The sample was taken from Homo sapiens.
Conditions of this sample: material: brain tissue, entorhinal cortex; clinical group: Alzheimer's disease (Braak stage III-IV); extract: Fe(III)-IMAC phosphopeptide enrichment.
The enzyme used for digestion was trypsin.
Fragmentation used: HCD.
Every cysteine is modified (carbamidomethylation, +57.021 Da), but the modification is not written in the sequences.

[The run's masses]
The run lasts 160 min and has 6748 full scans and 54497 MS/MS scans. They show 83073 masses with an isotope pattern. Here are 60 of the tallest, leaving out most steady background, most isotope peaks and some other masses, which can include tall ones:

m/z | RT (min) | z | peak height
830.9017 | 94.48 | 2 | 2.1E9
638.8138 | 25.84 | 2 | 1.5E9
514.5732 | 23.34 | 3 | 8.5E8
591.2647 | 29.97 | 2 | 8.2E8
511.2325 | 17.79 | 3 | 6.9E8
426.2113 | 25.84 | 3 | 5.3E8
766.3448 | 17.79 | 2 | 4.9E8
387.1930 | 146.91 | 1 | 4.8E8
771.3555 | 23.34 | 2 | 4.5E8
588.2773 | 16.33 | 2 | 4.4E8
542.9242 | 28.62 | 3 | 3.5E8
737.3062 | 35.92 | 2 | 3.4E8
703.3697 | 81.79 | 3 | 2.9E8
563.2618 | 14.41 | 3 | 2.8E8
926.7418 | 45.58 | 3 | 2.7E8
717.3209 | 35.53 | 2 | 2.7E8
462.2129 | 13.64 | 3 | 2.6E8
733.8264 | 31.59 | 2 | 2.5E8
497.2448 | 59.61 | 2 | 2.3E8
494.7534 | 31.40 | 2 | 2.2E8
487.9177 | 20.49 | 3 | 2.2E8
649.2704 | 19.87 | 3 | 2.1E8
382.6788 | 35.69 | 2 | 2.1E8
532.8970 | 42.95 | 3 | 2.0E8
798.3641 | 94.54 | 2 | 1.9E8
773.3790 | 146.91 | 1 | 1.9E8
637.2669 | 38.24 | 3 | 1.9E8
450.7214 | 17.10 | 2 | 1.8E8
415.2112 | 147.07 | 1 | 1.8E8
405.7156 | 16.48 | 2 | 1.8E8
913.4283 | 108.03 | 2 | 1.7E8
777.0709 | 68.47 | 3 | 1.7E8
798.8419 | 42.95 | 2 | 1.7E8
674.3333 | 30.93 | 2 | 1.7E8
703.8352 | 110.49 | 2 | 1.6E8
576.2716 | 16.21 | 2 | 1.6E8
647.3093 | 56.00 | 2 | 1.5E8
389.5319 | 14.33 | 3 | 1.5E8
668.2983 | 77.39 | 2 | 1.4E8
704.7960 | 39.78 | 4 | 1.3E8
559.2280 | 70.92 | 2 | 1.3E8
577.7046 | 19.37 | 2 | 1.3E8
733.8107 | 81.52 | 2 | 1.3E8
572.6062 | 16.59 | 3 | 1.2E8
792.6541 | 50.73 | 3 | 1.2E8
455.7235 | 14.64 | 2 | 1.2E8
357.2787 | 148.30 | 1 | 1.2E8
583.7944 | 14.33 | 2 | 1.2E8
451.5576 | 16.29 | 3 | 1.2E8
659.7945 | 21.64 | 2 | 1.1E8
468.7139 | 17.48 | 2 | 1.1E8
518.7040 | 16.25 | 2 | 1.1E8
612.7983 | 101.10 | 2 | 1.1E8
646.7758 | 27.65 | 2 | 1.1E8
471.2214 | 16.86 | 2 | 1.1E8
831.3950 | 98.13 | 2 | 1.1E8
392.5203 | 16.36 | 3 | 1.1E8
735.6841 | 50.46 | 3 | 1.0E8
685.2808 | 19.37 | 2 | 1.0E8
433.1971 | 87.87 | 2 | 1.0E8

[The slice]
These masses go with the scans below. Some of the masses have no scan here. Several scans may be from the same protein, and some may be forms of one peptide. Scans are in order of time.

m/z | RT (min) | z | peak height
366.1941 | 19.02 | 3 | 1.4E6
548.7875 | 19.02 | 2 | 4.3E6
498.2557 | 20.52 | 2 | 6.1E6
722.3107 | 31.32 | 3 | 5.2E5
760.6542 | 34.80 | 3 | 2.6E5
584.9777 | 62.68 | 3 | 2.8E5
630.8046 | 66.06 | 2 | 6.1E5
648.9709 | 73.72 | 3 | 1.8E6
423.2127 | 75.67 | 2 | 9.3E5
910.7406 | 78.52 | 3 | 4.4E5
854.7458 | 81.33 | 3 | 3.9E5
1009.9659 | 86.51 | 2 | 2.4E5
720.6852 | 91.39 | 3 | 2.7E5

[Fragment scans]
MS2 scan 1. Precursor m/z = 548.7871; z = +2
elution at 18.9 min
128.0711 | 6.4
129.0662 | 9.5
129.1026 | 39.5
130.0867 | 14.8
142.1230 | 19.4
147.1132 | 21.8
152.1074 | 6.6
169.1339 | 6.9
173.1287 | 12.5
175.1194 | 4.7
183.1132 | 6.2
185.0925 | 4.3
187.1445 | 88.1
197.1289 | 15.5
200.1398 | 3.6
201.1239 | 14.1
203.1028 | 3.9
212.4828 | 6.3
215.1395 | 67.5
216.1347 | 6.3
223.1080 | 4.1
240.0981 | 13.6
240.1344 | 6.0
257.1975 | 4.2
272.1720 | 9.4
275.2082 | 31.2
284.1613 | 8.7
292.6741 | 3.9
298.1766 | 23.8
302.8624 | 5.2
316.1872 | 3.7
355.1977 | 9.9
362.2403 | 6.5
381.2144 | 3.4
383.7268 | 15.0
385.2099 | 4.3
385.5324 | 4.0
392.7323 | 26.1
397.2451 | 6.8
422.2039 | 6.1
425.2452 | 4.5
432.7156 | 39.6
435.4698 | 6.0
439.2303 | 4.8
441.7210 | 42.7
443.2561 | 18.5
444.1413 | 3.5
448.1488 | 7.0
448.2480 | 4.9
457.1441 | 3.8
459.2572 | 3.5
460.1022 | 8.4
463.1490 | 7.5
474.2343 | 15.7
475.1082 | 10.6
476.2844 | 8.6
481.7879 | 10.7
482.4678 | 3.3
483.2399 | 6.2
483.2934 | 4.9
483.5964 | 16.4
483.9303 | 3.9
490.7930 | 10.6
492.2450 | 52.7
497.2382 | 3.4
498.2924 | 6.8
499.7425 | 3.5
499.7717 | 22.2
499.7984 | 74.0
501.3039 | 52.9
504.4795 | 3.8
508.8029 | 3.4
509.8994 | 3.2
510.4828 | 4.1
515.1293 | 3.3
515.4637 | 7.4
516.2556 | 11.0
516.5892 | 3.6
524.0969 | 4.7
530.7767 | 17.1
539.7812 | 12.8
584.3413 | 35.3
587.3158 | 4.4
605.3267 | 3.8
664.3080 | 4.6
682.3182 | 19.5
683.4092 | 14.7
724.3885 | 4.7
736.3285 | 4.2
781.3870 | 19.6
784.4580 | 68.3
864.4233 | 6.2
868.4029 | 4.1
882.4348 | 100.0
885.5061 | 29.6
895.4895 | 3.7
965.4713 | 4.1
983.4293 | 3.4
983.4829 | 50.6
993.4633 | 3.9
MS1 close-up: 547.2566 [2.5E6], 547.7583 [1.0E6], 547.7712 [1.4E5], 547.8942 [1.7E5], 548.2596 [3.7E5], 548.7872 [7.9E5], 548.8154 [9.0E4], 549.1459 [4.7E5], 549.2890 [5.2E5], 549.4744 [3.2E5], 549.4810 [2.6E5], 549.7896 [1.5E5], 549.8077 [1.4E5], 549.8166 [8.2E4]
Rank 1: ITTVT(ph)PEKK, 99%
Source protein: Band 4.1-like protein 3 (EPB41L3, Q9Y2J2)
Matched peaks: y1-H2O (129.1026), y1-NH3 (130.0867), y1 (147.1132), internal-TV-CO (173.1287), internal-TV-H2O (183.1132), internal-TT-H2O (185.0925), a2 (187.1445), b2-H2O (197.1289), internal-TV (201.1239), internal-TT (203.1028), b2 (215.1395), y2-H2O (257.1975), y2 (275.2082), y5-H3PO4++ (292.6741), b3-H2O (298.1766), b3 (316.1872), internal-PEK (355.1977), y7-H3PO4++ (392.7323), b4-H2O (397.2451), y7-H2O++ (432.7156), y7++ (441.7210), y8-H3PO4++ (443.2561), y8-H2O++ (483.2399), y4-H2O (483.2934), y8++ (492.2450), b5-H3PO4 (498.2924), prec-H3PO4++ (499.7984), y4 (501.3039), prec-H2O++ (539.7812), y5-H3PO4 (584.3413), y5-H2O (664.3080), y5 (682.3182), y6-H3PO4 (683.4092), b7-H3PO4 (724.3885), y6 (781.3870), y7-H3PO4 (784.4580), y7-H2O (864.4233), y7 (882.4348), y8-H3PO4 (885.5061), y8-H2O (965.4713), y8 (983.4829)

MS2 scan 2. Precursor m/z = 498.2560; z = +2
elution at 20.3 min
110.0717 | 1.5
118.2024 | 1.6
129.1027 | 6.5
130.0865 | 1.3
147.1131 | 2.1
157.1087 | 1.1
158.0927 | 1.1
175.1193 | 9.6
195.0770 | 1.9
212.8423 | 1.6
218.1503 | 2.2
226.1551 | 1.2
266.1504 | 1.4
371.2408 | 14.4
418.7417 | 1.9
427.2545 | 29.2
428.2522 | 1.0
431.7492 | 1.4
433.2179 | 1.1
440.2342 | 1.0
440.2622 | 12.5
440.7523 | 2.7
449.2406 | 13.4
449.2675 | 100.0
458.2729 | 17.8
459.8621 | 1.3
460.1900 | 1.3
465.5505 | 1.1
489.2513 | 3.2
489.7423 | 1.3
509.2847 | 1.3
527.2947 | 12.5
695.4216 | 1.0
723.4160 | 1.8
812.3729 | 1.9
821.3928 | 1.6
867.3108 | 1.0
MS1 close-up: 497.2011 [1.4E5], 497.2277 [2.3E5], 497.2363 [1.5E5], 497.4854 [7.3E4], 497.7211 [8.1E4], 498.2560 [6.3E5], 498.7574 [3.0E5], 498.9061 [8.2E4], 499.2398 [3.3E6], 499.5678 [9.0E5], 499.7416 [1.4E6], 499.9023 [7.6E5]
Rank 1: RLSTS(ph)PVR, 75% / RLST(ph)SPVR, 10%
Source protein: Band 4.1-like protein 3 (EPB41L3, Q9Y2J2)
Matched peaks, assuming the first: y1-H2O (157.1087), y1-NH3 (158.0927), y1 (175.1193), y3 (371.2408), b4-H2O (440.2622), prec-H3PO4++ (449.2675), b4 (458.2729), prec-H2O++ (489.2513), prec-NH3++ (489.7423), b5-H3PO4 (527.2947), b7-H3PO4 (723.4160), b7 (821.3928)

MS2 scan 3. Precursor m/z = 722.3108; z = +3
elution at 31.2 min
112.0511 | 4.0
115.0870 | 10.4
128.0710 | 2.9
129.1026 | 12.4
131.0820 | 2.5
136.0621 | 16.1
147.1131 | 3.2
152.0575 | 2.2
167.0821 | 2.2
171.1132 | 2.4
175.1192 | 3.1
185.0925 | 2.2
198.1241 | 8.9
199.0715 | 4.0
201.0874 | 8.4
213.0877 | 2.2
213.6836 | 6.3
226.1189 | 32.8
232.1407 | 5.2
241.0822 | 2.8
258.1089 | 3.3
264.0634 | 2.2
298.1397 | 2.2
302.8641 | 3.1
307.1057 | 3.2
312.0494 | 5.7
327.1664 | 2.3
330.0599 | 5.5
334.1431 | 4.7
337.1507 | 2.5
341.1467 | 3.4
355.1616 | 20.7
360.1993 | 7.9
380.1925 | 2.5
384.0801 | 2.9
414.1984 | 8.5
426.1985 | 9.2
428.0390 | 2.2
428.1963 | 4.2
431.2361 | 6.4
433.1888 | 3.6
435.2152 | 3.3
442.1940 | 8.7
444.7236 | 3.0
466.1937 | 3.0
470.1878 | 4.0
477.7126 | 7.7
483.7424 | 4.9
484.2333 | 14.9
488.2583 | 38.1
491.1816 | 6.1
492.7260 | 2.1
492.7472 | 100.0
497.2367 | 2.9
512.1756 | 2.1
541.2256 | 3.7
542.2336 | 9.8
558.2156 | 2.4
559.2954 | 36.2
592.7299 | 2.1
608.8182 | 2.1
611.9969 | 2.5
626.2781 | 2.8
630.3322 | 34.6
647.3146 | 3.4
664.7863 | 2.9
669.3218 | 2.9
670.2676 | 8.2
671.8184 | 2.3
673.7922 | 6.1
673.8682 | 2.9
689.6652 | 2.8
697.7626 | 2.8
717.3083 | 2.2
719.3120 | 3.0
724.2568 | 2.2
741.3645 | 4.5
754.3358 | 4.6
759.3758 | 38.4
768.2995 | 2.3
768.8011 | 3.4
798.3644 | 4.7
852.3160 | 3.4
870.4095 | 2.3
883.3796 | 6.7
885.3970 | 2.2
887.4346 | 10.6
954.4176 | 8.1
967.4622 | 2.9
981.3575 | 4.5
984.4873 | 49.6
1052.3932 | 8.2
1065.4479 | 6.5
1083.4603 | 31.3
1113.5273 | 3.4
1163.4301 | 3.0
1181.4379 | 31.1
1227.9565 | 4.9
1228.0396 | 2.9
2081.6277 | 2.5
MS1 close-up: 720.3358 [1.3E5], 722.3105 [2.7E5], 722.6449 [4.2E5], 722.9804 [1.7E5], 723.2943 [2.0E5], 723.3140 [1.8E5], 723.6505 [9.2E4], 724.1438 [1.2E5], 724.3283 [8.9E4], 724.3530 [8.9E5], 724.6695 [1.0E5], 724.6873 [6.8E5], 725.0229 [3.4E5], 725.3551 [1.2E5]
Rank 1: S(ph)ESKPDQEAEPQEAAGAQGR, 85% / SES(ph)KPDQEAEPQEAAGAQGR, 15%
Source protein: Band 4.1-like protein 3 (EPB41L3, Q9Y2J2)
Matched peaks, assuming the first: y1 (175.1192), internal-PD-CO (185.0925), internal-PQ-CO (198.1241), b2-H3PO4 (199.0715), internal-EA (201.0874), internal-PD (213.0877), internal-PQ (226.1189), y2 (232.1407), internal-QE (258.1089), internal-AEP (298.1397), internal-EPQ-H2O (337.1507), internal-PDQ (341.1467), internal-EPQ (355.1616), y3 (360.1993), y8++ (380.1925), b3 (384.0801), b4-H3PO4 (414.1984), internal-AEPQ (426.1985), y4 (431.2361), y9-H2O++ (435.2152), b8-H3PO4++ (442.1940), internal-PDQE (470.1878), b9-H3PO4++ (477.7126), y10-H2O++ (483.7424), y10-NH3++ (484.2333), y5 (488.2583), b8++ (491.1816), y10++ (492.7472), internal-PQEAA (497.2367), b4 (512.1756), internal-PDQEA (541.2256), b10-H3PO4++ (542.2336), y6 (559.2954), b6-H3PO4 (626.2781), y7 (630.3322), internal-PDQEAE (670.2676), b13-H3PO4++ (719.3120), b6 (724.2568), y8-H2O (741.3645), b7-H3PO4 (754.3358), y8 (759.3758), b13++ (768.2995), b13++ isotope (768.8011), b7 (852.3160), y9-NH3 (870.4095), b8-H3PO4 (883.3796), y9 (887.4346), b9-H3PO4 (954.4176), y10-NH3 (967.4622), b8 (981.3575), y10 (984.4873), b9 (1052.3932), b10-H3PO4 (1083.4603), y11 (1113.5273), b10-H2O (1163.4301), b10 (1181.4379)

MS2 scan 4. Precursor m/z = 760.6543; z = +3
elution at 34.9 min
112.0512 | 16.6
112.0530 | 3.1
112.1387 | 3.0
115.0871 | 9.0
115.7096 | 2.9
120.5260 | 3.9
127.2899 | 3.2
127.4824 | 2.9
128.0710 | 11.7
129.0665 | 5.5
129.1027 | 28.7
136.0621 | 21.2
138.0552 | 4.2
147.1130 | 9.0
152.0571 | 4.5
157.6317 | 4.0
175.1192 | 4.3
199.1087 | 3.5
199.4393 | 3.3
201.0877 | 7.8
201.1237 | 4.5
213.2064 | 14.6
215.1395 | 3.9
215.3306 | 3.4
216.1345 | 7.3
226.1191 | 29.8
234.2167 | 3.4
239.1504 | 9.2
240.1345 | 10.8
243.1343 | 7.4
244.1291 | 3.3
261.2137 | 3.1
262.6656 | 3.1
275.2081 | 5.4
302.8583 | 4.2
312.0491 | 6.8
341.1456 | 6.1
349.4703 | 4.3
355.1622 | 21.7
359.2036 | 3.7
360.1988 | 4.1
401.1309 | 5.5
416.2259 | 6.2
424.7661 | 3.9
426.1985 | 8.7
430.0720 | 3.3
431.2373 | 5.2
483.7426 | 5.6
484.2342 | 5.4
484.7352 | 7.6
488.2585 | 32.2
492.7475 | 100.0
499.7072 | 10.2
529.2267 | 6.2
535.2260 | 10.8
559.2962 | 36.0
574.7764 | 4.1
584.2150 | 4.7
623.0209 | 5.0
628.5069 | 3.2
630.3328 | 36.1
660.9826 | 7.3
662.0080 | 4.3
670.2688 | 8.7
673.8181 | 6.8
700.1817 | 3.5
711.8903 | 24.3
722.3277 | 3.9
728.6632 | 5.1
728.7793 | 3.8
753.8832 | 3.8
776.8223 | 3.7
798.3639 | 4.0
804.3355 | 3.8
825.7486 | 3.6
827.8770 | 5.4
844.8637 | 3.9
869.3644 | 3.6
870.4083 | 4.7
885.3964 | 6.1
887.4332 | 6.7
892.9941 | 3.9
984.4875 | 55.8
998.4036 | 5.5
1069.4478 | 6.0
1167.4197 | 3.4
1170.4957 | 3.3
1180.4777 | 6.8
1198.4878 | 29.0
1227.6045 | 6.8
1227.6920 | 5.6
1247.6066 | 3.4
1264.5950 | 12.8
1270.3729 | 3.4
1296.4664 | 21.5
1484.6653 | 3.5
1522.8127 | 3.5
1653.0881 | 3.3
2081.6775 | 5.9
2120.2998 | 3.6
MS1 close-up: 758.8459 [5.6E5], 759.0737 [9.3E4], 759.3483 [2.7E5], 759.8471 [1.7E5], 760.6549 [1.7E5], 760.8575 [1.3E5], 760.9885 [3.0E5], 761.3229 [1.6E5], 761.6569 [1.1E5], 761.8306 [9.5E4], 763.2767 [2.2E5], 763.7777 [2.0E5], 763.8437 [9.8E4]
Against scan 3, this peptide measures about 115.03 Da heavier. The peaks in common include that scan's y3, y4, y5, y6, y7, y9, y10 and y10++. Moved by the same mass: that scan's b9 to 1167.4197 (b10 here), b10 to 1296.4664 (b11 here).
Rank 1: DSES(ph)KPDQEAEPQEAAGAQGR, 60% / DS(ph)ESKPDQEAEPQEAAGAQGR, 40%
Source protein: Band 4.1-like protein 3 (EPB41L3, Q9Y2J2)
Matched peaks, assuming the first: internal-AG (129.0665), y1 (175.1192), internal-EA (201.0877), internal-PQ (226.1191), internal-PDQ (341.1456), internal-EPQ (355.1622), y3 (360.1988), b4-H3PO4 (401.1309), internal-AEPQ (426.1985), y4 (431.2373), y10-H2O++ (483.7426), y10-NH3++ (484.2342), y5 (488.2585), y10++ (492.7475), b9-H3PO4++ (499.7072), b5-H3PO4 (529.2267), b10-H3PO4++ (535.2260), y6 (559.2962), b10++ (584.2150), y7 (630.3328), internal-PDQEAE (670.2688), b14-H3PO4++ (776.8223), b8-H3PO4 (869.3644), y9-NH3 (870.4083), y9 (887.4332), y10 (984.4875), b9-H3PO4 (998.4036), b10-H3PO4 (1069.4478), b10 (1167.4197), b11-H3PO4 (1198.4878), b11 (1296.4664)

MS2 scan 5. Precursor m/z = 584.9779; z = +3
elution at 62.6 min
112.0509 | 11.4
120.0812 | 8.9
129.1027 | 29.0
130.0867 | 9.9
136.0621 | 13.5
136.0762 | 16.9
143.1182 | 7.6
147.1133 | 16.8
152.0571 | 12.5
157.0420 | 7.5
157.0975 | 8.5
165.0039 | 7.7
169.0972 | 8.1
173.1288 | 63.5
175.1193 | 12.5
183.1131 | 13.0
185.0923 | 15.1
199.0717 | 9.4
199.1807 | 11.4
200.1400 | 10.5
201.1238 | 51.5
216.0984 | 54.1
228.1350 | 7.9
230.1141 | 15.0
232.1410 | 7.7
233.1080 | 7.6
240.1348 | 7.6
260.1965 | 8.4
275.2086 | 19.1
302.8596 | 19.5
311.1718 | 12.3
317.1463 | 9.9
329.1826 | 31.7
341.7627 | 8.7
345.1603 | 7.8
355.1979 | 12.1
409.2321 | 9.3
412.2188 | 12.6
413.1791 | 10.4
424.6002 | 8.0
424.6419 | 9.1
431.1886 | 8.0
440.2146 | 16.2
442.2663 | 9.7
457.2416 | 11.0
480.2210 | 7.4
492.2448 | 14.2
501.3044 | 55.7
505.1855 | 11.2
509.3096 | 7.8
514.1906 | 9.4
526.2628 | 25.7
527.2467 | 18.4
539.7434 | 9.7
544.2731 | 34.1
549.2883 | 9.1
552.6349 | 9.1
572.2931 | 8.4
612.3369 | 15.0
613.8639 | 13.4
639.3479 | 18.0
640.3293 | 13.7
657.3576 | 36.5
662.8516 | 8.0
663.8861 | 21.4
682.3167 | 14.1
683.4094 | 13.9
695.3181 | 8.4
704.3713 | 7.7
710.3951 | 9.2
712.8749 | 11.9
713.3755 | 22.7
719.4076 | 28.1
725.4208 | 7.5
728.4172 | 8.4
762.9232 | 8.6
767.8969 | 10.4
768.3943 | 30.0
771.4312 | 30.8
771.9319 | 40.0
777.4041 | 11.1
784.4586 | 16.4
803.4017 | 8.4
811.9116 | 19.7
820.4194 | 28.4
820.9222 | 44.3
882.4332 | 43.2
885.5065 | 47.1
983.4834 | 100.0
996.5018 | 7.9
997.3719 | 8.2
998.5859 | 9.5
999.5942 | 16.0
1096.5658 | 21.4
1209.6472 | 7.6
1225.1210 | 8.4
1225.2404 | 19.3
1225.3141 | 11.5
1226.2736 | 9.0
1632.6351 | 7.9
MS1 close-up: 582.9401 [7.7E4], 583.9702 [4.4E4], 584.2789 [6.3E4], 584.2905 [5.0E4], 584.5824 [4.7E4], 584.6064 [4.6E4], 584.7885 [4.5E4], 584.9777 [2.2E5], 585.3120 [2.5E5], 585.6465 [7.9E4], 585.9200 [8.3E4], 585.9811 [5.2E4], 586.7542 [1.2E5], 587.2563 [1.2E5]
Compared with scan 1, this peptide measures about 656.35 Da heavier. The peaks in common include that scan's y1, y2, y4, y5, y7, y8 and y8++.
Rank 1: ISQTNLITTVT(ph)PEKK, 99%
Source protein: Band 4.1-like protein 3 (EPB41L3, Q9Y2J2)
Matched peaks: y1-H2O (129.1027), y1-NH3 (130.0867), y1 (147.1133), a2 (173.1288), b2-H2O (183.1131), internal-NL-CO (200.1400), b2 (201.1238), internal-SQ (216.0984), internal-NL (228.1350), internal-QT (230.1141), y2 (275.2086), b3-H2O (311.1718), internal-SQT (317.1463), b3 (329.1826), internal-PEK (355.1979), b4-H2O (412.2188), internal-SQTN (431.1886), internal-TNLI (442.2663), internal-QTNL (457.2416), y8++ (492.2448), y4 (501.3044), b5-H2O (526.2628), b5-NH3 (527.2467), b5 (544.2731), b6-H2O (639.3479), b6-NH3 (640.3293), b6 (657.3576), y12-H3PO4++ (663.8861), y5 (682.3167), y6-H3PO4 (683.4094), y12++ (712.8749), y13-H2O++ (767.8969), y13-NH3++ (768.3943), y14-H3PO4++ (771.4312), y14-H3PO4++ isotope (771.9319), y7-H3PO4 (784.4586), y14-NH3++ (811.9116), y14++ (820.4194), y14++ isotope (820.9222), y7 (882.4332), y8-H3PO4 (885.5065), y8 (983.4834), y9-H3PO4 (998.5859), y9 (1096.5658), y10 (1209.6472)

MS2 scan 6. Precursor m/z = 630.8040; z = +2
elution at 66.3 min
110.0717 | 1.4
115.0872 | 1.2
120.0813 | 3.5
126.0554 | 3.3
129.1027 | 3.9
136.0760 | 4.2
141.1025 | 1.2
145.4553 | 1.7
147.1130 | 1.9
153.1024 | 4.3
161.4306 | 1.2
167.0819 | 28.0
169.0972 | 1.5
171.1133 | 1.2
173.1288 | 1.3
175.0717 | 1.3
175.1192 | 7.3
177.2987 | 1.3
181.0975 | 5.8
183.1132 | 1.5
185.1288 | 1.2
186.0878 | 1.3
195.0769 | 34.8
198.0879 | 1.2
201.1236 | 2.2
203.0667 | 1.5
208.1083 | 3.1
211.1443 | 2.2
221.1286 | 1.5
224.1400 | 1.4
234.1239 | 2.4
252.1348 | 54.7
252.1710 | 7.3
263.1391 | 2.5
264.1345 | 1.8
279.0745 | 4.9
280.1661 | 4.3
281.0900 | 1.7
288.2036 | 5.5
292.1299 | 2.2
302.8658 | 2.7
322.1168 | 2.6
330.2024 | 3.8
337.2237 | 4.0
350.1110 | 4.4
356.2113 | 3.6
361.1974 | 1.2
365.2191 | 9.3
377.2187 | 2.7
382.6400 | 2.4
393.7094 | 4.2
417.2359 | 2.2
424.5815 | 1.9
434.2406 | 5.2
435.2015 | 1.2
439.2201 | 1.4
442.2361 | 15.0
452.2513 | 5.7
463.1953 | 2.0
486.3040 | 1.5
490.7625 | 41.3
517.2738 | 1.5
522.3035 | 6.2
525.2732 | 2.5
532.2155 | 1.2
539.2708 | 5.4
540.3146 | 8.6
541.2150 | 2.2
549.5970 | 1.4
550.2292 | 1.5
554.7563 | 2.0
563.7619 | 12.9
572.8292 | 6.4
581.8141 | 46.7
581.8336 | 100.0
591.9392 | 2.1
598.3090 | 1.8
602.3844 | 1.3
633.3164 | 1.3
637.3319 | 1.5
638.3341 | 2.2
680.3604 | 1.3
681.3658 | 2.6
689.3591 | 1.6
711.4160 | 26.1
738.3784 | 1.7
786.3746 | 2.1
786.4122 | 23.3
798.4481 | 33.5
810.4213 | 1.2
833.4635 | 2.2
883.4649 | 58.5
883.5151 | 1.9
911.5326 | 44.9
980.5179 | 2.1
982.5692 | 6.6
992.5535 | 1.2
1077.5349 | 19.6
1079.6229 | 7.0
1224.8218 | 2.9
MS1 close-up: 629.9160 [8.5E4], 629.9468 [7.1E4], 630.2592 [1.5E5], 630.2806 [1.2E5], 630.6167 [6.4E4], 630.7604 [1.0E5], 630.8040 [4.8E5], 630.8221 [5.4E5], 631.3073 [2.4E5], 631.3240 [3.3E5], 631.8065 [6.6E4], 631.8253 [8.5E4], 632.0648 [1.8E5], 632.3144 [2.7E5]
Rank 1: IS(ph)PPPTANLDR, 98%
Source protein: Focal adhesion kinase 1 (PTK2, Q05397)
Matched peaks: y1 (175.1192), b2-H3PO4 (183.1132), b3-H3PO4 (280.1661), b2 (281.0900), b4-H3PO4 (377.2187), y7++ (393.7094), y8++ (442.2361), y9++ (490.7625), y4 (517.2738), y10-H3PO4++ (525.2732), prec-H3PO4++ (581.8141), y6 (689.3591), y7 (786.4122), y8 (883.4649), y9 (980.5179)

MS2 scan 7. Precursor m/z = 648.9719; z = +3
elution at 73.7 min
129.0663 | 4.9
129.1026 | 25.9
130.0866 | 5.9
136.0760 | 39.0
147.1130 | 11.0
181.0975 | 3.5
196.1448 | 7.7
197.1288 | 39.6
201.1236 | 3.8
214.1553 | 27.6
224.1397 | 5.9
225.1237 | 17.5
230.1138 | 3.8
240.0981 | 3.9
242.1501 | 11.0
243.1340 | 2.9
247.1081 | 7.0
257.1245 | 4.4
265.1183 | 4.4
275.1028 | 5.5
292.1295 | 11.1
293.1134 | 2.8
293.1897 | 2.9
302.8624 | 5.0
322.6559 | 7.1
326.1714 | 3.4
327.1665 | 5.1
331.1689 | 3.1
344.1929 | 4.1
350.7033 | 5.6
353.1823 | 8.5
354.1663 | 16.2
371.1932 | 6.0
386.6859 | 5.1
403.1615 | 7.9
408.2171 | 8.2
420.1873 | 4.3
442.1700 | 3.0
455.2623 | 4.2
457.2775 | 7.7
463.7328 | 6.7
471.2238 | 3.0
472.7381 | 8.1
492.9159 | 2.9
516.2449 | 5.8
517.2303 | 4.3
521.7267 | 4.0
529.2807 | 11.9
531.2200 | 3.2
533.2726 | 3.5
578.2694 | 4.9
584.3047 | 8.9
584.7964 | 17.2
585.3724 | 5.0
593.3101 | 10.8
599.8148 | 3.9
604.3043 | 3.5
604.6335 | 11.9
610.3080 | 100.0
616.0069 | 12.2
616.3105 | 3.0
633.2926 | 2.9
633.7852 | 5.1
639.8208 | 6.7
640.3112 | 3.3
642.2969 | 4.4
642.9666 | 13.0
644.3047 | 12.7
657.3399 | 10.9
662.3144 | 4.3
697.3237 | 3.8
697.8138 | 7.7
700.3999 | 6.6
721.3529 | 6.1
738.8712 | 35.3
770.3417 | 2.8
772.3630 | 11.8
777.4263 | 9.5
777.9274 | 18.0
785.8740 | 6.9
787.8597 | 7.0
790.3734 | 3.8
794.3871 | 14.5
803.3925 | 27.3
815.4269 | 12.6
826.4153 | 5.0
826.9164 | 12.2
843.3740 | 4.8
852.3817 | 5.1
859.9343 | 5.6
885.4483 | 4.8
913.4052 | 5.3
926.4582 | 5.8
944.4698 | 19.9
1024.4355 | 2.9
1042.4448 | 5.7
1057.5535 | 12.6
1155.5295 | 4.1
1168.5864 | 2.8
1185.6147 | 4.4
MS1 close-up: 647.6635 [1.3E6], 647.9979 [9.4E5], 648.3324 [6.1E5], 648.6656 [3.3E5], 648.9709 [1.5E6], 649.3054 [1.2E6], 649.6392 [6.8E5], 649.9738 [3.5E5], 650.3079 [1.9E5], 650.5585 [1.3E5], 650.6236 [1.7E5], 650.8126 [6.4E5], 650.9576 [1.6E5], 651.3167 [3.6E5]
Rank 1: QLEYQQLEDDKLS(ph)QK, 99%
Source protein: Band 4.1-like protein 3 (EPB41L3, Q9Y2J2)
Matched peaks: y1-H2O (129.1026), y1-NH3 (130.0866), Y immonium (136.0760), y1 (147.1130), a2 (214.1553), b2-H2O (224.1397), b2-NH3 (225.1237), b2 (242.1501), internal-LE (243.1340), internal-QQ (257.1245), internal-EY-CO (265.1183), internal-EY-H2O (275.1028), internal-YQ (292.1295), internal-EY (293.1134), y5-H3PO4++ (293.1897), y3-H3PO4 (344.1929), y6-H3PO4++ (350.7033), b3-H2O (353.1823), b3-NH3 (354.1663), b3 (371.1932), y7-H3PO4++ (408.2171), internal-YQQ (420.1873), y3 (442.1700), y4-H3PO4 (457.2775), y8-H3PO4++ (472.7381), b4-H2O (516.2449), b4-NH3 (517.2303), y8++ (521.7267), y9-H3PO4++ (529.2807), internal-YQQL (533.2726), y9++ (578.2694), y5-H3PO4 (585.3724), y10-H3PO4++ (593.3101), prec-H3PO4+++ (616.3105), y10-H2O++ (633.2926), y10-NH3++ (633.7852), y10++ (642.2969), prec-H2O+++ (642.9666), b5-H2O (644.3047), y11-H3PO4++ (657.3399), b5 (662.3144), y11-H2O++ (697.3237), y11-NH3++ (697.8138), y6-H3PO4 (700.3999), y12-H3PO4++ (738.8712), b6-H2O (772.3630), y12++ (787.8597), b6 (790.3734), y13-H3PO4++ (803.3925), y7-H3PO4 (815.4269), y13-H2O++ (843.3740), y13++ (852.3817), y14-H3PO4++ (859.9343), b7-H2O (885.4483), y7 (913.4052), y8-H3PO4 (944.4698), y8-H2O (1024.4355), y8 (1042.4448), y9-H3PO4 (1057.5535), y9 (1155.5295), y10-H3PO4 (1185.6147)

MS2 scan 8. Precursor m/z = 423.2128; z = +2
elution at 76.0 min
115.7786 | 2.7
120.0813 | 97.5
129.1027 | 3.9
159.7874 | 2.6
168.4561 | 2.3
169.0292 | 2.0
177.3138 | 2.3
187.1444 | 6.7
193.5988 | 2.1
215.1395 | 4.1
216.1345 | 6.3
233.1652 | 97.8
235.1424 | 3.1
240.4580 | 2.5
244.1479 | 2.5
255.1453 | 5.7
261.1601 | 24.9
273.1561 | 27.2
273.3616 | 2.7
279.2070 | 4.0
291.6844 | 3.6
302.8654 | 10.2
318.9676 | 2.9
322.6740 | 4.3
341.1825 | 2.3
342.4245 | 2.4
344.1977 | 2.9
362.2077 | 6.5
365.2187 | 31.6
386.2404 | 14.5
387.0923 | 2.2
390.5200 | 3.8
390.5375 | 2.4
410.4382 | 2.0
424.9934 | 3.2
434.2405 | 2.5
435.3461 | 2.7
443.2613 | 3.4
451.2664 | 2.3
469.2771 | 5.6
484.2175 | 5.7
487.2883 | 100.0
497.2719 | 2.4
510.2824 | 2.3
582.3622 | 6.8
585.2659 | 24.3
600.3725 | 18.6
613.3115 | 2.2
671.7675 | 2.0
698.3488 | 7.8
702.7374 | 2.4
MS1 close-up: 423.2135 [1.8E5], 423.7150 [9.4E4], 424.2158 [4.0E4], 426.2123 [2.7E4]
Rank 1: FLTLGS(ph)K, 99%
Source protein: Band 4.1-like protein 3 (EPB41L3, Q9Y2J2) (or a close relative)
Matched peaks: F immonium (120.0813), y1-H2O (129.1027), internal-LT-CO (187.1444), internal-LT (215.1395), y2-H3PO4 (216.1345), a2 (233.1652), y5-H3PO4++ (244.1479), b2 (261.1601), y3-H3PO4 (273.1561), b3-H2O (344.1977), b3 (362.2077), y4-H3PO4 (386.2404), y4 (484.2175), y5-H3PO4 (487.2883), y5 (585.2659), y6-H3PO4 (600.3725), y6 (698.3488)

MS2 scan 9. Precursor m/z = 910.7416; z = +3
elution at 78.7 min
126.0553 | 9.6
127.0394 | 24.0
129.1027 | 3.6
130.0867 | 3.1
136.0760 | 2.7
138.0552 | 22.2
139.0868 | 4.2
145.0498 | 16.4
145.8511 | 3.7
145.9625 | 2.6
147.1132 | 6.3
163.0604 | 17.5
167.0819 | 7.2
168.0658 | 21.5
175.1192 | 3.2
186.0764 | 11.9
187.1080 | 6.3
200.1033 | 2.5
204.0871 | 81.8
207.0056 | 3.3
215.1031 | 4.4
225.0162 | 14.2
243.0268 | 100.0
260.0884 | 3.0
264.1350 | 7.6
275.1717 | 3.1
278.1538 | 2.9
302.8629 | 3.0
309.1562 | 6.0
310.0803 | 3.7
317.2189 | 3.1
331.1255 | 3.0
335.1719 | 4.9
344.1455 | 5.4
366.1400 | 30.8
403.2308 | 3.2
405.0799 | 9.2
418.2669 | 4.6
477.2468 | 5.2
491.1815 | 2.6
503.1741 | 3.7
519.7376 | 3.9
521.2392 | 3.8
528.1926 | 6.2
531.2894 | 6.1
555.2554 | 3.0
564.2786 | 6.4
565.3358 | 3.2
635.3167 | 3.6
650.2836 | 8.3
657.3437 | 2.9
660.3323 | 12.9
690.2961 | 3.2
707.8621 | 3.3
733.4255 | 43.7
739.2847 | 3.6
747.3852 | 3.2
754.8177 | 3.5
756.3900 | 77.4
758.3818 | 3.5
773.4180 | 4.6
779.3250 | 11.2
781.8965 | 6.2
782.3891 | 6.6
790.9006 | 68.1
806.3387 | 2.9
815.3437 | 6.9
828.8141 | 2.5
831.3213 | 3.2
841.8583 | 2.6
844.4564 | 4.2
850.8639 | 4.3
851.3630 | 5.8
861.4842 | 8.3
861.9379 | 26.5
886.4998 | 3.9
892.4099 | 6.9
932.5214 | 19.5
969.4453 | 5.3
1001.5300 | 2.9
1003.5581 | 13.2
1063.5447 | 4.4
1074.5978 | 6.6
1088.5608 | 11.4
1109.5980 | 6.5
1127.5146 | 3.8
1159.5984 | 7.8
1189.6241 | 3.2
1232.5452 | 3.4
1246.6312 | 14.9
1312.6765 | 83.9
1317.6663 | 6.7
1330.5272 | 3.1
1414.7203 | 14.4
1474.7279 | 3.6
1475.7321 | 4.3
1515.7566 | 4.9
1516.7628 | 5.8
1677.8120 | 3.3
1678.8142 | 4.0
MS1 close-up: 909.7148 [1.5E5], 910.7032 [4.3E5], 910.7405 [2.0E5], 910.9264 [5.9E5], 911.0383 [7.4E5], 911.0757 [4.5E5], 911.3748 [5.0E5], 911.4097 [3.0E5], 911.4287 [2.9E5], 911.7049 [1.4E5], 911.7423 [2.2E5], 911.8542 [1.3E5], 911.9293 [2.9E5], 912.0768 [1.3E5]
Rank 1: VVHASGDAS(ph)YSAGDSGDAAAQPAFTGIK, 55% / VVHAS(ph)GDASYSAGDSGDAAAQPAFTGIK, 25% / VVHASGDASYS(ph)AGDSGDAAAQPAFTGIK, 20%
Source protein: Band 4.1-like protein 3 (EPB41L3, Q9Y2J2)
Matched peaks, assuming the first: y1-H2O (129.1027), y1-NH3 (130.0867), Y immonium (136.0760), y1 (147.1132), y3 (317.2189), y4 (418.2669), y5 (565.3358), b14-H3PO4++ (650.2836), y7 (733.4255), b18-H3PO4++ (815.3437), b17++ (828.8141), y8-NH3 (844.4564), b19-H3PO4++ (850.8639), b19-H3PO4++ isotope (851.3630), y8 (861.4842), y9 (932.5214), b10-H3PO4 (969.4453), y10 (1003.5581), y11 (1074.5978), b12-H3PO4 (1127.5146), y12 (1189.6241)

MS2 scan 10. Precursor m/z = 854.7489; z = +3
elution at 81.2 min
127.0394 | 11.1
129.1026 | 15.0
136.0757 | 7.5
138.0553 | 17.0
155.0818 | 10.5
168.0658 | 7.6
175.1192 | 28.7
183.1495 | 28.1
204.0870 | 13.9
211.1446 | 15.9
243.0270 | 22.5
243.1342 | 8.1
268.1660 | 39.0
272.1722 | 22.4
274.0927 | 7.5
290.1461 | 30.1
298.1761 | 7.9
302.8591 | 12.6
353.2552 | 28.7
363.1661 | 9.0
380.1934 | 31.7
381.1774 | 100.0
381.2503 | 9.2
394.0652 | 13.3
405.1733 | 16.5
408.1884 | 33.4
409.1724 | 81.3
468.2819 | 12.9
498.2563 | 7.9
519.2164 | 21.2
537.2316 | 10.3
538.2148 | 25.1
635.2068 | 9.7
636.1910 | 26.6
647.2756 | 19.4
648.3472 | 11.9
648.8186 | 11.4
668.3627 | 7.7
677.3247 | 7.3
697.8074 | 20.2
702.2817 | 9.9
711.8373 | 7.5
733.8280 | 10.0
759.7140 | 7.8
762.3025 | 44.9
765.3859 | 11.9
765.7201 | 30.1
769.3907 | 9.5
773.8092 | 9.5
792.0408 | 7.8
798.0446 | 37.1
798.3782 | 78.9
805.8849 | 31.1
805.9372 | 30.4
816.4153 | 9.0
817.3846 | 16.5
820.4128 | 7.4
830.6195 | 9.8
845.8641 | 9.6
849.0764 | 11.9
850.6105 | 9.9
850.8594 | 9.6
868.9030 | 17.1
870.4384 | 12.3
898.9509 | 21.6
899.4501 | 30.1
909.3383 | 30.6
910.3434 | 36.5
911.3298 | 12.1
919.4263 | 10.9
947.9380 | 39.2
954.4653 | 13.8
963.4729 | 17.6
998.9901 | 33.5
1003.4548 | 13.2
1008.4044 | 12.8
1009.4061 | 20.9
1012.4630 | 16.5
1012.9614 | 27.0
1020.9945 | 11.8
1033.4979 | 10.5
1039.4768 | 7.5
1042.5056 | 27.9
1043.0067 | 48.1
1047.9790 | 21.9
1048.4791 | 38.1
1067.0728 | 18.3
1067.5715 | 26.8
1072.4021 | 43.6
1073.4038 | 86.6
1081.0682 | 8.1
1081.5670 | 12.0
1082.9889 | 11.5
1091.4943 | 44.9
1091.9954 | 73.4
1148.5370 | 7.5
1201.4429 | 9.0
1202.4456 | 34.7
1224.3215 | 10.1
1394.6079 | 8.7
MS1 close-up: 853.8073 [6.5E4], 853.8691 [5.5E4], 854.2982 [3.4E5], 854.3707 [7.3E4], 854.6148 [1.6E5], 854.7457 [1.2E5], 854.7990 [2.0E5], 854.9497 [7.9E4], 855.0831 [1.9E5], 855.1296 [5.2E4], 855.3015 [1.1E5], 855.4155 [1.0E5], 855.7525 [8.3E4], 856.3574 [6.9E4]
Rank 1: LGPLSAEGTTGLAPAGQTSEES(ph)RPR, 35% / LGPLSAEGTTGLAPAGQTS(ph)EESRPR, 35% / LGPLSAEGTTGLAPAGQT(ph)SEESRPR, 20%
Source protein: Putative tenascin-XA (TNXA, Q16473) (or a close relative)
Matched peaks, assuming the first: y1 (175.1192), b3 (268.1660), y2 (272.1722), internal-PLS (298.1761), a4 (353.2552), b4 (381.2503), b5 (468.2819), internal-PLSAE (498.2563), y12-H3PO4++ (648.8186), b7 (668.3627), y12++ (697.8074), y15-H3PO4++ (769.3907), y23+++ (798.0446), y23+++ isotope (798.3782), prec-NH3+++ (849.0764), y16++ (868.9030), y17-H3PO4++ (870.4384), y18-H3PO4++ (898.9509), y18-H3PO4++ isotope (899.4501), y17++ (919.4263), y18++ (947.9380), y19-H3PO4++ (963.4729), y20-H3PO4++ (998.9901), y19-H2O++ (1003.4548), y19++ (1012.4630), y19++ isotope (1012.9614), y21-H3PO4++ (1042.5056), y21-H3PO4++ isotope (1043.0067), y20++ (1047.9790), y20++ isotope (1048.4791), y21-NH3++ (1082.9889), y21++ (1091.4943), y21++ isotope (1091.9954), y12 (1394.6079)

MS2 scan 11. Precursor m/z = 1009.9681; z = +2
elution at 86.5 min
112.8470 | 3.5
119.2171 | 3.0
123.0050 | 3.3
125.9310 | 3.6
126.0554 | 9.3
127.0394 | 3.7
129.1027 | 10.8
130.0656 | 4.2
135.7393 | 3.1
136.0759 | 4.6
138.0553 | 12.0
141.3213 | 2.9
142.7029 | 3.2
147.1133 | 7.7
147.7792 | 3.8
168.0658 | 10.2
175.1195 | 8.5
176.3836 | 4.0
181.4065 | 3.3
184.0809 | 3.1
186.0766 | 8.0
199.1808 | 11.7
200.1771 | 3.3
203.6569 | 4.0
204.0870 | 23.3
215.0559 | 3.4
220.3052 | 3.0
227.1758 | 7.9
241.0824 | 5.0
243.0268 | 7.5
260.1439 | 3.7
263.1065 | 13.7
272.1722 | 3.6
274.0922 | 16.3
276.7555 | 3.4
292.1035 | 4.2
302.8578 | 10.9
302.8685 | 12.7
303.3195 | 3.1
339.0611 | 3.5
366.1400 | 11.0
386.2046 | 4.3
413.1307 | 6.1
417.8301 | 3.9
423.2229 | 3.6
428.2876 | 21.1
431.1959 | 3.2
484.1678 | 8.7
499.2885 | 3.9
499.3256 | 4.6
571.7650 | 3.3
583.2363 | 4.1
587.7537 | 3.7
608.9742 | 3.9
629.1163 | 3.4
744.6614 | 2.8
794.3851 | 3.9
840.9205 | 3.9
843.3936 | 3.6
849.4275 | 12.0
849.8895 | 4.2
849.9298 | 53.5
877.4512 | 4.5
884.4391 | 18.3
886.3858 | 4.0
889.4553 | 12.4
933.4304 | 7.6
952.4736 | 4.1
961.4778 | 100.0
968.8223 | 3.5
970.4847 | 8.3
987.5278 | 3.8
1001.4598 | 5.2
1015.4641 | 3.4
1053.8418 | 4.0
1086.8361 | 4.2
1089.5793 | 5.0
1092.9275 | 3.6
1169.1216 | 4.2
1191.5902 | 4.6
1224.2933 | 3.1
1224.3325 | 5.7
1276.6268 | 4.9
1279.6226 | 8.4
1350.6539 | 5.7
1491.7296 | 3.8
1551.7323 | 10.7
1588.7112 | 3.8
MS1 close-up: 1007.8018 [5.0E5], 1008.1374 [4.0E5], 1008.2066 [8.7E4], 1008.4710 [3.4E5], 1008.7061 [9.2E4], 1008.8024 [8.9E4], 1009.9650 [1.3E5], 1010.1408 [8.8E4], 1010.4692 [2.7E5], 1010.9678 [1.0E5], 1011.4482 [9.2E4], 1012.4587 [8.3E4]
Rank 1: no peptide assigned

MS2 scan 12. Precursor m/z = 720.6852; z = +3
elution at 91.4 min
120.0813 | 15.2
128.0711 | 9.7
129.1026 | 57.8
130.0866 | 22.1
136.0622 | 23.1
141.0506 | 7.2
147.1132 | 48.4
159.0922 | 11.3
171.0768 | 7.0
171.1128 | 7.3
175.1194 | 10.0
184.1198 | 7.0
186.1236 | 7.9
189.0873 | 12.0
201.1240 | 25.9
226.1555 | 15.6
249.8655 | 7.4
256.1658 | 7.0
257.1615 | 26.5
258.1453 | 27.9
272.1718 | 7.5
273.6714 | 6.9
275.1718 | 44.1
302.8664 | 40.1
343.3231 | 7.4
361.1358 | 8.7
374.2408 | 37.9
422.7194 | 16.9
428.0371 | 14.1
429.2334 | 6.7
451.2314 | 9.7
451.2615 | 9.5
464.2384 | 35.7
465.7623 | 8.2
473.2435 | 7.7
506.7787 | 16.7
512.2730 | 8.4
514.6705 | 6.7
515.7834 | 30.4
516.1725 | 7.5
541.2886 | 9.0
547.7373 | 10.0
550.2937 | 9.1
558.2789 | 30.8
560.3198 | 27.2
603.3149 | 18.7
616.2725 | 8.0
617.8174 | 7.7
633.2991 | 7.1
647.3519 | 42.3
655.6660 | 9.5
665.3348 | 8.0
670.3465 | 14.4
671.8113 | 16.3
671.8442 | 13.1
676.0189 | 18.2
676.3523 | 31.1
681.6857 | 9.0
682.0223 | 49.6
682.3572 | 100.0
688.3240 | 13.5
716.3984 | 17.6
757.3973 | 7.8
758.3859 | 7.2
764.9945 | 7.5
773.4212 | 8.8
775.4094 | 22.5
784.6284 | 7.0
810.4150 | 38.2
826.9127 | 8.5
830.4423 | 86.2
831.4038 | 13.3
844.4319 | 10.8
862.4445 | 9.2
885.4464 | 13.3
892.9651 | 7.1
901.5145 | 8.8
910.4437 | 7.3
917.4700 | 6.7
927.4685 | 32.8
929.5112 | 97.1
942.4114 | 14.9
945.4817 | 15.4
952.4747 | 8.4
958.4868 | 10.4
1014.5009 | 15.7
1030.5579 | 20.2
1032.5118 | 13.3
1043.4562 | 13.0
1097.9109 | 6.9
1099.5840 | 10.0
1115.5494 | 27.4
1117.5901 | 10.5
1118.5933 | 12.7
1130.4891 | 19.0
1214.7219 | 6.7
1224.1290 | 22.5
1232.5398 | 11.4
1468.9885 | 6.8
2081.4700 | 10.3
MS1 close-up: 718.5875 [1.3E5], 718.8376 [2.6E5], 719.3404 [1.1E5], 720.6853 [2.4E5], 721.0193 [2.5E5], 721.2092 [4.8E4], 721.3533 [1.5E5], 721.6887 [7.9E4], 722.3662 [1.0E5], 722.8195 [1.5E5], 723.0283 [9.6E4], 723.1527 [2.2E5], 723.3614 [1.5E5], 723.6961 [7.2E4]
Rank 1: KPTEFIGGVTSTS(ph)QSWVQK, 95%
Source protein: Band 4.1-like protein 3 (EPB41L3, Q9Y2J2)
Matched peaks: F immonium (120.0813), y1-H2O (129.1026), y1-NH3 (130.0866), y1 (147.1132), W immonium (159.0922), internal-TS-H2O (171.0768), internal-IG (171.1128), internal-TS (189.0873), internal-VT (201.1240), b2 (226.1555), y2-H2O (257.1615), y2-NH3 (258.1453), y2 (275.1718), y3 (374.2408), y7-H3PO4++ (422.7194), y8-H3PO4++ (473.2435), b10-H2O++ (506.7787), b10++ (515.7834), b11-H2O++ (550.2937), y4 (560.3198), b5 (603.3149), y10++ (616.2725), y5 (647.3519), b6 (716.3984), y6-H2O (757.3973), y6-NH3 (758.3859), b7 (773.4212), y6 (775.4094), b8 (830.4423), y7-H3PO4 (844.4319), a9 (901.5145), b9 (929.5112), y7 (942.4114), y8-H3PO4 (945.4817), b18-H3PO4++ (958.4868), b10 (1030.5579), y9-H3PO4 (1032.5118), y8 (1043.4562), b11-H2O (1099.5840), b11 (1117.5901), b11 isotope (1118.5933), y9 (1130.4891)

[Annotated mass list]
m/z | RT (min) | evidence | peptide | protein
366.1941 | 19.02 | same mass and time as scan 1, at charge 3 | ITTVT(ph)PEKK | EPB41L3
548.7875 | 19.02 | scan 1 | ITTVT(ph)PEKK | EPB41L3
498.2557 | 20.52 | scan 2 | RLSTS(ph)PVR (site uncertain) | EPB41L3
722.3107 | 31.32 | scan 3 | S(ph)ESKPDQEAEPQEAAGAQGR (site uncertain) | EPB41L3
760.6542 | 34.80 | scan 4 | DSES(ph)KPDQEAEPQEAAGAQGR (site uncertain) | EPB41L3
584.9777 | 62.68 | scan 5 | ISQTNLITTVT(ph)PEKK | EPB41L3
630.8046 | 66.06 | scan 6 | IS(ph)PPPTANLDR | PTK2
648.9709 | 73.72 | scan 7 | QLEYQQLEDDKLS(ph)QK | EPB41L3
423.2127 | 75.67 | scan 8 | FLTLGS(ph)K | EPB41L3 (or a close relative)
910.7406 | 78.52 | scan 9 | VVHASGDAS(ph)YSAGDSGDAAAQPAFTGIK (site uncertain) | EPB41L3
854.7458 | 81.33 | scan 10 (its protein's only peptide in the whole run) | LGPLSAEGTTGLAPAGQTSEES(ph)RPR (site uncertain) | TNXA (or a close relative) (rests on one peptide)
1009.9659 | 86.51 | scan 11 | unassigned | -
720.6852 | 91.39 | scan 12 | KPTEFIGGVTSTS(ph)QSWVQK | EPB41L3

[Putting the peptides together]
- Scans 1, 2, 3, 4, 5, 7, 8, 9 and 12: 9 peptides of Band 4.1-like protein 3 (EPB41L3, Q9Y2J2). These scans cover residues 8-28, 76-90, 399-405, 459-473, 758-765, 807-825 and 863-890 of its 1087 residues. 1 of the peptides could also come from a close relative.